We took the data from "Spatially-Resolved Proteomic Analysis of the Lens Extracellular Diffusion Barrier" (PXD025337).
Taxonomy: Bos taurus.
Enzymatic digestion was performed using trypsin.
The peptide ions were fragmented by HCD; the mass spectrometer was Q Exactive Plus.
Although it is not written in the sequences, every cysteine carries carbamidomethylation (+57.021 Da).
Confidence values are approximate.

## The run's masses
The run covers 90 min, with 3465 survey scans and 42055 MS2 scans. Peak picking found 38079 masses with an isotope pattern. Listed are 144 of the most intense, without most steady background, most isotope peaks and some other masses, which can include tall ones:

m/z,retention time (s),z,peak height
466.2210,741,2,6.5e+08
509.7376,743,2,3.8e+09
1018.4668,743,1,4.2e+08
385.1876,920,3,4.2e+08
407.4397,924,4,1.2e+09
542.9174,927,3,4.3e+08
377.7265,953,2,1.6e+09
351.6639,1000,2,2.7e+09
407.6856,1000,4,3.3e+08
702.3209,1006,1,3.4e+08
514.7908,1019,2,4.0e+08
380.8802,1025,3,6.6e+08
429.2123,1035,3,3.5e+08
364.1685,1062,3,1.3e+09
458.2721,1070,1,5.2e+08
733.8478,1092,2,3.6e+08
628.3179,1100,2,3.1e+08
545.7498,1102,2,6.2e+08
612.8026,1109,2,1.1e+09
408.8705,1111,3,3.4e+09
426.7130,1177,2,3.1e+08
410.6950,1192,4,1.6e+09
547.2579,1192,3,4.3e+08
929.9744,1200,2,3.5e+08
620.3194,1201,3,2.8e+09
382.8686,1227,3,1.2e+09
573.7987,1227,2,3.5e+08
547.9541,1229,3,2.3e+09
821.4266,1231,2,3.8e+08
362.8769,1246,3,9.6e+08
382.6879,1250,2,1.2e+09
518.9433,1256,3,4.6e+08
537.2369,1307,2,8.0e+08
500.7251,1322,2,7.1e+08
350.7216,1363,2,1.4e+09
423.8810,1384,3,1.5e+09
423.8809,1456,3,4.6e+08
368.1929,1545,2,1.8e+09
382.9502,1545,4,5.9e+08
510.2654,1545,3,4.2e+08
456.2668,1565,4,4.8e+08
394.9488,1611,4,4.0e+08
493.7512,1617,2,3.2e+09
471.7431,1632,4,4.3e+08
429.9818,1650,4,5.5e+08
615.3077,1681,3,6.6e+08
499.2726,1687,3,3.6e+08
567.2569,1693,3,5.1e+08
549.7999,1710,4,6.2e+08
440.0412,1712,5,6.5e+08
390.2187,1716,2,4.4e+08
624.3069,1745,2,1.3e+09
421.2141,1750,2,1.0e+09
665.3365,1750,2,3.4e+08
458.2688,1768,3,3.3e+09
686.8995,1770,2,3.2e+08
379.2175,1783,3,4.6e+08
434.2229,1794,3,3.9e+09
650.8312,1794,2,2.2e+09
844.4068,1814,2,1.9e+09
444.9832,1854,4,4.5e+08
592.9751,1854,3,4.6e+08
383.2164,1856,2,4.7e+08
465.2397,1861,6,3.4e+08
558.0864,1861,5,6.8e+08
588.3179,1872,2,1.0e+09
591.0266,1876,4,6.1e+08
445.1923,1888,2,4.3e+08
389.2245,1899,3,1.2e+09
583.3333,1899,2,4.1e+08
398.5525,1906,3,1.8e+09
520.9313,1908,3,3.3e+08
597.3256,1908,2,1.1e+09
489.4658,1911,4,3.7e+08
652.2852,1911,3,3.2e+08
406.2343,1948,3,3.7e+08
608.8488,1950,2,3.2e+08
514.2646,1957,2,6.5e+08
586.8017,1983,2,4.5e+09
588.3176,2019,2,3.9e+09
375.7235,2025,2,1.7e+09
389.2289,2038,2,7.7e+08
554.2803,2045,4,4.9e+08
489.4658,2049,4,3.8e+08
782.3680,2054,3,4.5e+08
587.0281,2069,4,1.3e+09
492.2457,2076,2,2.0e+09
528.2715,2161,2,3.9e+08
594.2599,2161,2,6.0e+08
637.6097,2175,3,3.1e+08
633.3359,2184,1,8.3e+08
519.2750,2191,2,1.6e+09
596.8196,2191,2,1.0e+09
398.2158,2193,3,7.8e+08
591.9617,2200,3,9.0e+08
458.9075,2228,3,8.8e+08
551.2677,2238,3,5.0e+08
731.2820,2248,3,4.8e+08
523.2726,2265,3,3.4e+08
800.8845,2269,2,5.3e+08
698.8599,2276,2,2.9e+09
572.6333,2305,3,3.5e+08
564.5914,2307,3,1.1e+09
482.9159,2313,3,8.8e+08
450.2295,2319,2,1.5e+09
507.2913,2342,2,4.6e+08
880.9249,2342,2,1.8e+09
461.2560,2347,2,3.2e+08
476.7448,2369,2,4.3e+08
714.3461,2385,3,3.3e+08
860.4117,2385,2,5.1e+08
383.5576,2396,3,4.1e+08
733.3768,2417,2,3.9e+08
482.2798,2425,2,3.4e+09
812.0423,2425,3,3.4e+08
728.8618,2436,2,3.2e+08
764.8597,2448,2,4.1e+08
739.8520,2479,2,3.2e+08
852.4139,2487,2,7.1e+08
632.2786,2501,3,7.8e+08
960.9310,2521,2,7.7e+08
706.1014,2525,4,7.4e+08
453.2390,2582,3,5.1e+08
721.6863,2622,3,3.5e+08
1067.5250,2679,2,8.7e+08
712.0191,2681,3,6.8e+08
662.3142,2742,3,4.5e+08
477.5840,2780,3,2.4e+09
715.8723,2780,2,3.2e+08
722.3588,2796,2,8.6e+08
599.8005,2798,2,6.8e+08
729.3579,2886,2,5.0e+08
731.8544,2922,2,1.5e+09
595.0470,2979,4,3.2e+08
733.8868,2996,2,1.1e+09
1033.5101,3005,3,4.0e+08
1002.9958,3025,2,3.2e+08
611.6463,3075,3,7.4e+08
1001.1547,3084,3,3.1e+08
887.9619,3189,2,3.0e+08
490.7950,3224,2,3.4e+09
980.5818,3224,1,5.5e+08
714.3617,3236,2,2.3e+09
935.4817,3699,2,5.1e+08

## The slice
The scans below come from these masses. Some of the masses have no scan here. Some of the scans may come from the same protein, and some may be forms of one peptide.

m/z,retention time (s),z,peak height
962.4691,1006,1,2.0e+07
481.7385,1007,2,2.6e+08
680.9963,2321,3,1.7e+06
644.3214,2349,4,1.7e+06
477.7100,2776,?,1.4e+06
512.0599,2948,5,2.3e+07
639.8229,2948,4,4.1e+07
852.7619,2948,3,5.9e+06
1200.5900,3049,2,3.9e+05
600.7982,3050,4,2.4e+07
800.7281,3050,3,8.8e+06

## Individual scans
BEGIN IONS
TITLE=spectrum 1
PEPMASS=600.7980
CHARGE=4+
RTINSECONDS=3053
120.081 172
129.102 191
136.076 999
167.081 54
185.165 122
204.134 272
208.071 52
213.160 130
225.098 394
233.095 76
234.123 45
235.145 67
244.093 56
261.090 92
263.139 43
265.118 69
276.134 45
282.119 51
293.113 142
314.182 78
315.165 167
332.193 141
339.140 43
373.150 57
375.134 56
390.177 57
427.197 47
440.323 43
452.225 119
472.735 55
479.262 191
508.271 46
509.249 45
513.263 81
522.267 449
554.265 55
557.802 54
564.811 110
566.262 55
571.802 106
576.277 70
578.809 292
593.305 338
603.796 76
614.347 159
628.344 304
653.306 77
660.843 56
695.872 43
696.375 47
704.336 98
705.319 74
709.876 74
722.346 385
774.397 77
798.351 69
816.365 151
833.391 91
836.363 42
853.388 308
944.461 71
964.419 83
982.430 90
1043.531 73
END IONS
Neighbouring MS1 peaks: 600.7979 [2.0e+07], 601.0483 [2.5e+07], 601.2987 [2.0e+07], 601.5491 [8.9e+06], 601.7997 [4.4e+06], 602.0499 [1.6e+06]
Assignments:
y(2): 204.134
y(3): 332.193
y(4): 479.262
y(5): 593.305
y(6): 722.346
y(7): 853.388
y(7)(2+): 427.197
y(8): 982.430
b(2): 225.098
b(3): 282.119
b(4): 339.140
b(5): 452.225
b(6): 509.249
b(8): 653.306
b(9): 816.365
b(10): 944.461
b(10)(2+): 472.735
b(11): 1043.531
b(11)(2+): 522.267
b(12)(2+): 578.809
b(13)(2+): 628.344
b(14)(2+): 709.876
b(15)(2+): 774.397
y(1)-H2O: 129.102
y(3)-H2O: 314.182
y(3)-NH3: 315.165
y(5)-NH3: 576.277
y(6)-H2O: 704.336
y(6)-NH3: 705.319
y(7)-NH3: 836.363
y(8)-H2O: 964.419
b(9)-H2O: 798.351
b(11)-H2O(2+): 513.263
int VI-CO: 185.165
int VI: 213.160
int EM-CO: 233.095
int VY-CO: 235.145
int EN: 244.093
int EM: 261.090
int VY: 263.139
int YE-CO: 265.118
int FQ: 276.134
int YE: 293.113
int MEN: 375.134
int NFQ: 390.177
int KVIV: 440.323
Imm-F: 120.081
Imm-Y: 136.076
Call: SHGGLGGSYKVIVYEMENFQGK
Certainty: confident, 99%
Protein: Beta-crystallin B3 (CRYBB3, P19141)

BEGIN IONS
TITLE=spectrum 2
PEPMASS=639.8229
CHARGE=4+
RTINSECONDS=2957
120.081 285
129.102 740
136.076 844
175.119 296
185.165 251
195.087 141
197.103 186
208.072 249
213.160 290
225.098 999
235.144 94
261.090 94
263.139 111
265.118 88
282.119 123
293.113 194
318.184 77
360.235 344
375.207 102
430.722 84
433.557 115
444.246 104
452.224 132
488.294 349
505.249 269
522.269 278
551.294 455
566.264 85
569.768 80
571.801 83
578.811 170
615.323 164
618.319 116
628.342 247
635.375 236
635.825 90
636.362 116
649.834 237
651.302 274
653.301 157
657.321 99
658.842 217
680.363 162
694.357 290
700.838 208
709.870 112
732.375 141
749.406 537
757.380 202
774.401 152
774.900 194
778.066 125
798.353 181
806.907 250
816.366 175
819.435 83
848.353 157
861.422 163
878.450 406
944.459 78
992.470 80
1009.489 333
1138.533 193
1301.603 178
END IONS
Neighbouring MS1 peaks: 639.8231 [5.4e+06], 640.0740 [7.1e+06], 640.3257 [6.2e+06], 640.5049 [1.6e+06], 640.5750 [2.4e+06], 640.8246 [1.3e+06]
Against scan 1, this peptide measures about 156.10 Da heavier. The peaks in common include that scan's b(8), b(9), b(10), b(11)(2+), b(12)(2+), b(13)(2+), b(14)(2+) and b(15)(2+). Moved by the same mass: scan 1's y(2) to 360.235 (y(3) here), y(3) to 488.294 (y(4) here), y(5) to 749.406 (y(6) here), y(6) to 878.450 (y(7) here), y(7) to 1009.489 (y(8) here).
Assignments:
y(1): 175.119
y(3): 360.235
y(4): 488.294
y(5)(2+): 318.184
y(6): 749.406
y(6)(2+): 375.207
y(7): 878.450
y(8): 1009.489
y(8)(2+): 505.249
y(9): 1138.533
y(9)(2+): 569.768
y(10): 1301.603
y(10)(2+): 651.302
y(11)(2+): 700.838
y(12)(2+): 757.380
y(13)(2+): 806.907
y(21)(3+): 778.066
b(2): 225.098
b(3): 282.119
b(5): 452.224
b(7): 566.264
b(8): 653.301
b(9): 816.366
b(10): 944.459
b(11)(2+): 522.269
b(12)(2+): 578.811
b(13)(2+): 628.342
b(14)(2+): 709.870
b(15)(2+): 774.401
y(6)-NH3: 732.375
y(7)-NH3: 861.422
y(7)-H2O(2+): 430.722
y(8)-NH3: 992.470
b(9)-H2O: 798.353
a(2): 197.103
int VI-CO: 185.165
int HG: 195.087
int VI: 213.160
int VY-CO: 235.144
int EM: 261.090
int VY: 263.139
int YE-CO: 265.118
int YE: 293.113
Imm-F: 120.081
Imm-Y: 136.076
b(15)(2+) M+1: 774.900
Call: SHGGLGGSYKVIVYEMENFQGKR
Certainty: confident, 99%
Protein: Beta-crystallin B3 (CRYBB3, P19141)

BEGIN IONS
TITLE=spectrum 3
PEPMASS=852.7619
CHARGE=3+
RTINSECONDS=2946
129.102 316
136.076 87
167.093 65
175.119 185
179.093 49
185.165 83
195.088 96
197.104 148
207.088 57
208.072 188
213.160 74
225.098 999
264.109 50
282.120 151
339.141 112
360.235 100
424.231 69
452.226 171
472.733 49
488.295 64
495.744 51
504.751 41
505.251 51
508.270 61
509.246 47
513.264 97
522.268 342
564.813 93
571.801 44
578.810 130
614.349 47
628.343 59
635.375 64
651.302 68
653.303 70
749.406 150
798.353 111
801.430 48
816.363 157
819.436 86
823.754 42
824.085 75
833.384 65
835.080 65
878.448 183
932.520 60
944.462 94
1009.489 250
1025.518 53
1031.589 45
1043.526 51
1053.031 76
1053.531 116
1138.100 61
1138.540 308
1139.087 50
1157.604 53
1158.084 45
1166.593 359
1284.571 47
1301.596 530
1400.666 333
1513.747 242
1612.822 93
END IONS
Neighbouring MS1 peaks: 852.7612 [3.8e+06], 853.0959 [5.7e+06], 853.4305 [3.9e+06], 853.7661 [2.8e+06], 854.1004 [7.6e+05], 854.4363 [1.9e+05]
The same neutral mass as scan 2, at another charge and at about the same time. The peaks in common include that scan's y(4), y(6), y(7), y(8), y(8)(2+), y(9), y(10) and y(10)(2+).
Assignments:
y(1): 175.119
y(3): 360.235
y(4): 488.295
y(6): 749.406
y(7): 878.448
y(8): 1009.489
y(8)(2+): 505.251
y(9): 1138.540
y(10): 1301.596
y(10)(2+): 651.302
y(11): 1400.666
y(12): 1513.747
y(13): 1612.822
y(18)(2+): 1053.031
y(21)(2+): 1166.593
y(22)(3+): 823.754
b(2): 225.098
b(3): 282.120
b(4): 339.141
b(5): 452.226
b(6): 509.246
b(8): 653.303
b(9): 816.363
b(10): 944.462
b(10)(2+): 472.733
b(11): 1043.526
b(11)(2+): 522.268
b(12)(2+): 578.810
b(13)(2+): 628.343
y(10)-NH3: 1284.571
y(21)-NH3(2+): 1158.084
b(2)-H2O: 207.088
b(3)-H2O: 264.109
b(9)-H2O: 798.353
b(11)-H2O: 1025.518
b(11)-H2O(2+): 513.264
a(2): 197.104
a(5): 424.231
int HG-CO: 167.093
int VI-CO: 185.165
int HG: 195.088
int VI: 213.160
Imm-Y: 136.076
y(22)(3+) M+1: 824.085
y(18)(2+) M+1: 1053.531
Call: SHGGLGGSYKVIVYEMENFQGKR
Certainty: confident, 99%
Protein: Beta-crystallin B3 (CRYBB3, P19141)

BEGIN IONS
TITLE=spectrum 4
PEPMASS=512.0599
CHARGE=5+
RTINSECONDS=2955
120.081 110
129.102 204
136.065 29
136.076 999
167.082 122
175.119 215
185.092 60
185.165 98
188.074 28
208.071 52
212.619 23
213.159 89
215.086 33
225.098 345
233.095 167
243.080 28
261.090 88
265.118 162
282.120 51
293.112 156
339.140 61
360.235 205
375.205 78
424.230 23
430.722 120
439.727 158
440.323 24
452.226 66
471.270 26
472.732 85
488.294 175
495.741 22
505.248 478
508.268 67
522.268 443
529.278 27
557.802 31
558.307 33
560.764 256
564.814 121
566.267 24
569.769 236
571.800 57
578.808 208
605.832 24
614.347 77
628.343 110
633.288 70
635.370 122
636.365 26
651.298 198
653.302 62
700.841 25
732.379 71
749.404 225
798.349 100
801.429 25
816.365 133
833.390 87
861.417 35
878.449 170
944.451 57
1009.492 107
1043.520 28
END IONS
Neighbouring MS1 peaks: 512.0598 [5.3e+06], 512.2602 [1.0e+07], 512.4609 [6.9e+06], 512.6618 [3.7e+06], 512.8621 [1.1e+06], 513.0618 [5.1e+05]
Same neutral mass as scan 2, in a different charge state and at about the same time. The peaks in common include that scan's y(6), y(6)(2+), y(7), y(8), y(8)(2+), y(9)(2+), y(10)(2+) and y(11)(2+).
Assignments:
y(1): 175.119
y(3): 360.235
y(4): 488.294
y(5): 635.370
y(6): 749.404
y(6)(2+): 375.205
y(7): 878.449
y(7)(2+): 439.727
y(8): 1009.492
y(8)(2+): 505.248
y(9)(2+): 569.769
y(10)(2+): 651.298
y(11)(2+): 700.841
b(2): 225.098
b(3): 282.120
b(4): 339.140
b(5): 452.226
b(7): 566.267
b(8): 653.302
b(9): 816.365
b(10): 944.451
b(10)(2+): 472.732
b(11): 1043.520
b(11)(2+): 522.268
b(12)(2+): 578.808
b(13)(2+): 628.343
y(4)-NH3: 471.270
y(6)-NH3: 732.379
y(7)-NH3: 861.417
y(7)-H2O(2+): 430.722
y(9)-H2O(2+): 560.764
b(9)-H2O: 798.349
a(5): 424.230
int VI-CO: 185.165
int VI: 213.159
int EM-CO: 233.095
int EM-H2O: 243.080
int EM: 261.090
int YE-CO: 265.118
int YE: 293.112
int KVIV: 440.323
Imm-F: 120.081
Imm-Y: 136.076
Call: SHGGLGGSYKVIVYEMENFQGKR
Certainty: confident, 99%
Protein: Beta-crystallin B3 (CRYBB3, P19141)

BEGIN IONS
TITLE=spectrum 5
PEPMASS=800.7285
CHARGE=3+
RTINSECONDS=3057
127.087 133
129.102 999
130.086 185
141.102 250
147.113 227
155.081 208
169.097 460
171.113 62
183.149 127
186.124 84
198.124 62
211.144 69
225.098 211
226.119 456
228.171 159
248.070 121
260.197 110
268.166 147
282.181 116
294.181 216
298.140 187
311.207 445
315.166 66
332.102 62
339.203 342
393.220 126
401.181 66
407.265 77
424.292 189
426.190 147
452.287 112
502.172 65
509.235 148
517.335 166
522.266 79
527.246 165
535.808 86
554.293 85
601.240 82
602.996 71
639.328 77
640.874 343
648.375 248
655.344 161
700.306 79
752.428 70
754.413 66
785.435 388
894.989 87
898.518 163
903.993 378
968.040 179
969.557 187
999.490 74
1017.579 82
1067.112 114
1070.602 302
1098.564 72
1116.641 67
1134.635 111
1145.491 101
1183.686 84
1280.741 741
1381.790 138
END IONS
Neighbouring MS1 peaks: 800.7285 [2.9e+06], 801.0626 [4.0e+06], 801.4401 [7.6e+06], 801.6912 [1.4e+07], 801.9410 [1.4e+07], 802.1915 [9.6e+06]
Compared with scan 2, the neutral mass is about 156.10 Da lighter. Shared peaks include scan 2's b(2) and b(11)(2+). Shifted by that mass: scan 2's y(10) to 1145.491 (y(9) here).
Assignments:
y(1): 147.113
y(9): 1145.491
b(2): 225.098
b(11)(2+): 522.266
y(1)-H2O: 129.102
y(1)-NH3: 130.086
y(2)-H2O: 186.124
y(3)-NH3: 315.166
Call: SHGGLGGSYKVIVYEMENFQGK
Certainty: tentative, 60%
Protein: Beta-crystallin B3 (CRYBB3, P19141), if the peptide is right

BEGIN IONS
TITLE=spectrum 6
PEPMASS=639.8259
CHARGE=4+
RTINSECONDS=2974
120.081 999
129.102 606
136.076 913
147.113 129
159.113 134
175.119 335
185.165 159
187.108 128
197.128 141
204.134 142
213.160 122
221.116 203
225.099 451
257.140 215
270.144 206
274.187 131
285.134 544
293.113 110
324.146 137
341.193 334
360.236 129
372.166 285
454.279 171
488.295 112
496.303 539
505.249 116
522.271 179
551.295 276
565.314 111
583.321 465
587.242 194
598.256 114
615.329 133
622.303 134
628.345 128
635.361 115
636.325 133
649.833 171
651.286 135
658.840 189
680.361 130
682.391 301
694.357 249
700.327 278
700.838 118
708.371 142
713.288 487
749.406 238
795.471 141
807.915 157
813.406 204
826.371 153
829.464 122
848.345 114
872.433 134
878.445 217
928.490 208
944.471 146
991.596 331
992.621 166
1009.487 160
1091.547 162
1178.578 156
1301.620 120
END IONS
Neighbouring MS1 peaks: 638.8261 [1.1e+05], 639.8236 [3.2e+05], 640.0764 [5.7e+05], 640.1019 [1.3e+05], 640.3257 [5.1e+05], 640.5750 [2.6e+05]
Same neutral mass as scan 3, at another charge and at about the same time. The peaks in common include that scan's b(13)(2+), y(1), y(3), y(4), y(6), y(7), y(8) and y(8)(2+).
Assignments:
y(1): 175.119
y(3): 360.236
y(4): 488.295
y(5): 635.361
y(6): 749.406
y(7): 878.445
y(8): 1009.487
y(8)(2+): 505.249
y(11)(2+): 700.838
b(2): 225.099
b(11)(2+): 522.271
b(13)(2+): 628.345
Imm-F: 120.081
Imm-Y: 136.076
Call: SHGGLGGSYKVIVYEMENFQGKR
Certainty: confident, 99%
Protein: Beta-crystallin B3 (CRYBB3, P19141)

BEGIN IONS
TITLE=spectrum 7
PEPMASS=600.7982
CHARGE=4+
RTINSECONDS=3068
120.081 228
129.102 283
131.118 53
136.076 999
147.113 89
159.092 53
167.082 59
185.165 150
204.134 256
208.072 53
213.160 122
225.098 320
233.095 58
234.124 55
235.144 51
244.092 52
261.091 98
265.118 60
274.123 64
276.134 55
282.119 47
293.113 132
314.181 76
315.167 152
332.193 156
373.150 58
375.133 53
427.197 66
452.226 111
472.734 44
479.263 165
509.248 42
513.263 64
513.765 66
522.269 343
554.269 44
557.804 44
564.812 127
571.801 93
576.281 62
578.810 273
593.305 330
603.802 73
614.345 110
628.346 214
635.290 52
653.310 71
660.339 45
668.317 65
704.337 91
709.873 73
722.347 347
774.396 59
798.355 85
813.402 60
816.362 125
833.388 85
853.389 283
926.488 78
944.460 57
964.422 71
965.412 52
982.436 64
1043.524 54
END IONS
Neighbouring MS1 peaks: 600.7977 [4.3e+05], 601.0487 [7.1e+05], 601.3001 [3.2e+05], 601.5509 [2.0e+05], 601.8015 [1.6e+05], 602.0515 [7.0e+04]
Same precursor as scan 1 and at about the same time. The peaks in common include that scan's y(2), y(3), y(4), y(5), y(6), y(7), y(7)(2+) and y(8).
Assignments:
y(1): 147.113
y(2): 204.134
y(3): 332.193
y(4): 479.263
y(5): 593.305
y(6): 722.347
y(7): 853.389
y(7)(2+): 427.197
y(8): 982.436
b(2): 225.098
b(3): 282.119
b(5): 452.226
b(6): 509.248
b(9): 816.362
b(10): 944.460
b(10)(2+): 472.734
b(11): 1043.524
b(11)(2+): 522.269
b(12)(2+): 578.810
b(13)(2+): 628.346
b(14)(2+): 709.873
b(15)(2+): 774.396
y(1)-H2O: 129.102
y(3)-H2O: 314.181
y(3)-NH3: 315.167
y(5)-NH3: 576.281
y(6)-H2O: 704.337
y(8)-H2O: 964.422
y(8)-NH3: 965.412
b(8)-H2O: 635.290
b(9)-H2O: 798.355
b(11)-H2O(2+): 513.263
int VI-CO: 185.165
int VI: 213.160
int EM-CO: 233.095
int EN: 244.092
int EM: 261.091
int YE-CO: 265.118
int FQ: 276.134
int YE: 293.113
int MEN: 375.133
Imm-F: 120.081
Imm-Y: 136.076
b(11)-H2O(2+) M+1: 513.765
Call: SHGGLGGSYKVIVYEMENFQGK
Certainty: confident, 99%
Protein: Beta-crystallin B3 (CRYBB3, P19141)

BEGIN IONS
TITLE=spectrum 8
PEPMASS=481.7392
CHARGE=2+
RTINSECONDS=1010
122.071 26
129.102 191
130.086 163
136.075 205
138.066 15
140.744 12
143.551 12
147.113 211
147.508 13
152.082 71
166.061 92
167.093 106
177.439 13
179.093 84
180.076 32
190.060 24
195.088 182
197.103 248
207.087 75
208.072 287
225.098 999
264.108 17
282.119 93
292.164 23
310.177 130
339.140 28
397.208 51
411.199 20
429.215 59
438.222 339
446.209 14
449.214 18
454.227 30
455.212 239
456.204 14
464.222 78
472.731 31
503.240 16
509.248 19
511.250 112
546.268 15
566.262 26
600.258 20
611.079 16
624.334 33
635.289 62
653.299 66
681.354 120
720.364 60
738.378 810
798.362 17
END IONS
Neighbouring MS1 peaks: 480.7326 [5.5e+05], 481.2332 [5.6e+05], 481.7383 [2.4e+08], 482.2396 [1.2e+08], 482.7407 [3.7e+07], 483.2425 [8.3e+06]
Compared with scan 1, this peptide measures about 1437.70 Da lighter. Recurring here: that scan's b(2), b(3), b(4), b(6) and b(8).
Assignments:
y(1): 147.113
y(2): 310.177
y(3): 397.208
y(4): 454.227
y(5): 511.250
y(6): 624.334
y(7): 681.354
y(8): 738.378
y(9)(2+): 438.222
b(2): 225.098
b(3): 282.119
b(4): 339.140
b(6): 509.248
b(7): 566.262
b(8): 653.299
y(1)-H2O: 129.102
y(1)-NH3: 130.086
y(2)-H2O: 292.164
y(8)-H2O: 720.364
y(9)-H2O(2+): 429.215
b(2)-H2O: 207.087
b(3)-H2O: 264.108
b(8)-H2O: 635.289
a(2): 197.103
precursor-H2O(2+): 472.731
int HG-CO: 167.093
int HG: 195.088
Imm-Y: 136.075
Call: SHGGLGGSYK
Certainty: confident, 99%
Protein: Beta-crystallin B3 (CRYBB3, P19141)

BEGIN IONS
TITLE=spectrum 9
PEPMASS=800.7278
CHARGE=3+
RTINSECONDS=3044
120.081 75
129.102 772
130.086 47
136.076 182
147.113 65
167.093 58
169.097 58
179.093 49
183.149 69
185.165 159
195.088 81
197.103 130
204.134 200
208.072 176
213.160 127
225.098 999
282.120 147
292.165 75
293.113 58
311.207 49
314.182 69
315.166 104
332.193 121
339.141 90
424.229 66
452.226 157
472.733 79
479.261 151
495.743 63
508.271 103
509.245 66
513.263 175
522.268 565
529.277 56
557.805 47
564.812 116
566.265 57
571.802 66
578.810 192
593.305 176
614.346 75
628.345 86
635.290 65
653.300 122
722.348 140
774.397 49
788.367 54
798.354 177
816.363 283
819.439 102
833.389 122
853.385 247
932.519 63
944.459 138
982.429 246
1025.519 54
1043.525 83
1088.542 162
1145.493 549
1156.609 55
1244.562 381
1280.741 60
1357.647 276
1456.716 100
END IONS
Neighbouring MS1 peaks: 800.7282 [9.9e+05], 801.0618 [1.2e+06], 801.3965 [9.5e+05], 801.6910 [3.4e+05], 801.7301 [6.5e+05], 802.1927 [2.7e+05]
Same neutral mass as scan 1, in a different charge state and at about the same time. Recurring here: that scan's b(15)(2+), y(2), y(3), y(4), y(5), y(6), y(7) and y(8).
Assignments:
y(1): 147.113
y(2): 204.134
y(3): 332.193
y(4): 479.261
y(5): 593.305
y(6): 722.348
y(7): 853.385
y(8): 982.429
y(9): 1145.493
y(10): 1244.562
y(11): 1357.647
y(12): 1456.716
y(20)(2+): 1088.542
b(2): 225.098
b(3): 282.120
b(4): 339.141
b(5): 452.226
b(6): 509.245
b(7): 566.265
b(8): 653.300
b(9): 816.363
b(10): 944.459
b(10)(2+): 472.733
b(11): 1043.525
b(11)(2+): 522.268
b(12): 1156.609
b(12)(2+): 578.810
b(13)(2+): 628.345
b(15)(2+): 774.397
y(1)-H2O: 129.102
y(1)-NH3: 130.086
y(3)-H2O: 314.182
y(3)-NH3: 315.166
b(8)-H2O: 635.290
b(9)-H2O: 798.354
b(11)-H2O: 1025.519
b(11)-H2O(2+): 513.263
a(2): 197.103
a(5): 424.229
a(9): 788.367
int HG-CO: 167.093
int VI-CO: 185.165
int HG: 195.088
int VI: 213.160
int YK: 292.165
int YE: 293.113
Imm-F: 120.081
Imm-Y: 136.076
Call: SHGGLGGSYKVIVYEMENFQGK
Certainty: confident, 99%
Protein: Beta-crystallin B3 (CRYBB3, P19141)

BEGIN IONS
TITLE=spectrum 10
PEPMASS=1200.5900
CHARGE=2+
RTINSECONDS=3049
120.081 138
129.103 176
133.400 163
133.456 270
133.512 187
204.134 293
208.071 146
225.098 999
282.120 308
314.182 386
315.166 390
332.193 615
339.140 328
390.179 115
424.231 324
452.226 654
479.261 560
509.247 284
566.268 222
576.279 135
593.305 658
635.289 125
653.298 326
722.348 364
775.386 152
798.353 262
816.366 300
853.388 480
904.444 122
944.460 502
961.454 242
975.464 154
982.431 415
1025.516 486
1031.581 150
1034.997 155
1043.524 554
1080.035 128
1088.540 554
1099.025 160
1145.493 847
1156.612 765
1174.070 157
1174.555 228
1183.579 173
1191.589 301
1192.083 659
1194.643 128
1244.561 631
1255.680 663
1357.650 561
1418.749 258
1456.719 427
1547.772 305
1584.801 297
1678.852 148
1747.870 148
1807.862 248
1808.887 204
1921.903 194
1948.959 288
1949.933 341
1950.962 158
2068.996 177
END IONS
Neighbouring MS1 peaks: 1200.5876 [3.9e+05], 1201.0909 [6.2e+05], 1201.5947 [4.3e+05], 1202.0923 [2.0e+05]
The same neutral mass as scan 7, in a different charge state and at about the same time. Recurring here: scan 7's b(11), y(2), y(3), y(4), y(5), y(6), y(7) and y(8).
Assignments:
y(2): 204.134
y(3): 332.193
y(4): 479.261
y(5): 593.305
y(6): 722.348
y(7): 853.388
y(8): 982.431
y(9): 1145.493
y(10): 1244.561
y(11): 1357.650
y(12): 1456.719
y(13): 1584.801
y(14): 1747.870
y(17): 1948.959
y(20)(2+): 1088.540
b(2): 225.098
b(3): 282.120
b(4): 339.140
b(5): 452.226
b(6): 509.247
b(7): 566.268
b(8): 653.298
b(9): 816.366
b(10): 944.460
b(11): 1043.524
b(12): 1156.612
b(13): 1255.680
b(14): 1418.749
b(15): 1547.772
b(17): 1807.862
b(17)(2+): 904.444
b(18): 1921.903
b(18)(2+): 961.454
b(19): 2068.996
b(19)(2+): 1034.997
b(20)(2+): 1099.025
y(1)-H2O: 129.103
y(3)-H2O: 314.182
y(3)-NH3: 315.166
y(5)-NH3: 576.279
y(20)-NH3(2+): 1080.035
b(8)-H2O: 635.289
b(9)-H2O: 798.353
b(11)-H2O: 1025.516
a(5): 424.231
precursor-H2O(2+): 1191.589
precursor-NH3(2+): 1192.083
int NFQ: 390.179
Imm-F: 120.081
Call: SHGGLGGSYKVIVYEMENFQGK
Certainty: confident, 99%
Protein: Beta-crystallin B3 (CRYBB3, P19141)

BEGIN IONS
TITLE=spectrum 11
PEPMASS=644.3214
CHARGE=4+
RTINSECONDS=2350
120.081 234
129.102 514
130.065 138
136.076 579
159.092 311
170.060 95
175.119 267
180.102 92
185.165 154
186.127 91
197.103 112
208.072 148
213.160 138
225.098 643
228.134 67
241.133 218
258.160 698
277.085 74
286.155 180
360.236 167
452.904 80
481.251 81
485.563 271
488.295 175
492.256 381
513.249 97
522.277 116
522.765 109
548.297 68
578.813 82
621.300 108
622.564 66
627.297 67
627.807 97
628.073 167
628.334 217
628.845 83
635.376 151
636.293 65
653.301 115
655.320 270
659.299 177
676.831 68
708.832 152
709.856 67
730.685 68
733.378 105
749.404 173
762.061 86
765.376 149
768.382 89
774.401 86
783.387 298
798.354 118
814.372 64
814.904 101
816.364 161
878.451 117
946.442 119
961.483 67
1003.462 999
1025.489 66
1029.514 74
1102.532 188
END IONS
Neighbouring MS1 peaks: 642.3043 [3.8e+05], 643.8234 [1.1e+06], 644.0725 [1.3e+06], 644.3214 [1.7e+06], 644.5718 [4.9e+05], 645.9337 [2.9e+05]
Assignments:
y(1): 175.119
y(3): 360.236
y(4): 488.295
y(6): 749.404
y(7): 878.451
y(8): 1025.489
y(8)(2+): 513.249
y(10)(2+): 659.299
y(11)(2+): 708.832
y(12)(2+): 765.376
y(13)(2+): 814.904
y(21)(3+): 783.387
b(2): 225.098
b(8): 653.301
b(9): 816.364
b(12)(2+): 578.813
b(15)(2+): 774.401
y(8)-CH4SO: 961.483
y(8)-CH4SO(2+): 481.251
y(10)-CH4SO(2+): 627.297
y(11)-CH4SO(2+): 676.831
y(12)-CH4SO(2+): 733.378
b(9)-H2O: 798.354
a(2): 197.103
int GGL: 228.134
Imm-F: 120.081
Imm-Y: 136.076
Call: SHGGLGGSYKVIVYEM(+15.99)ENFQGKR with an M+2 precursor
Certainty: confident, 99%
Protein: Beta-crystallin B3 (CRYBB3, P19141)

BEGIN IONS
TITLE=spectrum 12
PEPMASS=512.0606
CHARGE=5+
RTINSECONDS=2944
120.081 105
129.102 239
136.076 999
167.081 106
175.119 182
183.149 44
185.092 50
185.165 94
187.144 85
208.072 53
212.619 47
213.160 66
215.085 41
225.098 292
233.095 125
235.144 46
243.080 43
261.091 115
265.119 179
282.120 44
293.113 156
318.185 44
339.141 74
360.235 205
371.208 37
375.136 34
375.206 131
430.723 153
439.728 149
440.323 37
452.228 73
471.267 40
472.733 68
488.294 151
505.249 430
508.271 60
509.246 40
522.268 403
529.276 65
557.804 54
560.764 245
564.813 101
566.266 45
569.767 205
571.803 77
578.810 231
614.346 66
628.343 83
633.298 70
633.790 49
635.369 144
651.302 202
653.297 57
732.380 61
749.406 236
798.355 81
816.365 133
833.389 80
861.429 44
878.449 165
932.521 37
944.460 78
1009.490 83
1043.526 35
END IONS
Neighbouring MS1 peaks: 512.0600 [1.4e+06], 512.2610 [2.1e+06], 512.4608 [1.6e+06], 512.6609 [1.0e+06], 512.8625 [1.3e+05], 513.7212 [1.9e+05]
The same neutral mass as scan 3, in a different charge state and at about the same time. Recurring here: scan 3's y(1), y(3), y(4), y(6), y(7), y(8), y(8)(2+) and y(10)(2+).
Assignments:
y(1): 175.119
y(3): 360.235
y(4): 488.294
y(5): 635.369
y(5)(2+): 318.185
y(6): 749.406
y(6)(2+): 375.206
y(7): 878.449
y(7)(2+): 439.728
y(8): 1009.490
y(8)(2+): 505.249
y(9)(2+): 569.767
y(10)(2+): 651.302
b(2): 225.098
b(3): 282.120
b(4): 339.141
b(5): 452.228
b(6): 509.246
b(7): 566.266
b(8): 653.297
b(9): 816.365
b(10): 944.460
b(10)(2+): 472.733
b(11): 1043.526
b(11)(2+): 522.268
b(12)(2+): 578.810
b(13)(2+): 628.343
y(4)-NH3: 471.267
y(6)-NH3: 732.380
y(7)-NH3: 861.429
y(7)-H2O(2+): 430.723
y(9)-H2O(2+): 560.764
b(9)-H2O: 798.355
int VI-CO: 185.165
int VI: 213.160
int EM-CO: 233.095
int EM-H2O: 243.080
int EM: 261.091
int YE-CO: 265.119
int YE: 293.113
int MEN: 375.136
int KVIV: 440.323
Imm-F: 120.081
Imm-Y: 136.076
Call: SHGGLGGSYKVIVYEMENFQGKR
Certainty: confident, 99%
Protein: Beta-crystallin B3 (CRYBB3, P19141)

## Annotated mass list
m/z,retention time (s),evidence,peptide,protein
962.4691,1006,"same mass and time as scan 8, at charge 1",SHGGLGGSYK,CRYBB3
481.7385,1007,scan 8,SHGGLGGSYK,CRYBB3
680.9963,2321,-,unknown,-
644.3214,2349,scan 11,SHGGLGGSYKVIVYEM(+15.99)ENFQGKR with an M+2 precursor,CRYBB3
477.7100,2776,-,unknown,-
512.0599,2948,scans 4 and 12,SHGGLGGSYKVIVYEMENFQGKR,CRYBB3
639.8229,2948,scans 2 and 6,SHGGLGGSYKVIVYEMENFQGKR,CRYBB3
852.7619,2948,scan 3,SHGGLGGSYKVIVYEMENFQGKR,CRYBB3
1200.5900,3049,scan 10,SHGGLGGSYKVIVYEMENFQGK,CRYBB3
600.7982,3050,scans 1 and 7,SHGGLGGSYKVIVYEMENFQGK,CRYBB3
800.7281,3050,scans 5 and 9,SHGGLGGSYKVIVYEMENFQGK,CRYBB3

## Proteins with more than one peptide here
- Scans 1, 2, 3, 4, 6, 7, 8, 9, 10, 11 and 12: 3 peptides of Beta-crystallin B3 (CRYBB3, P19141). These scans cover residues 16-38 of its 211 residues. Scan 5 may belong here too.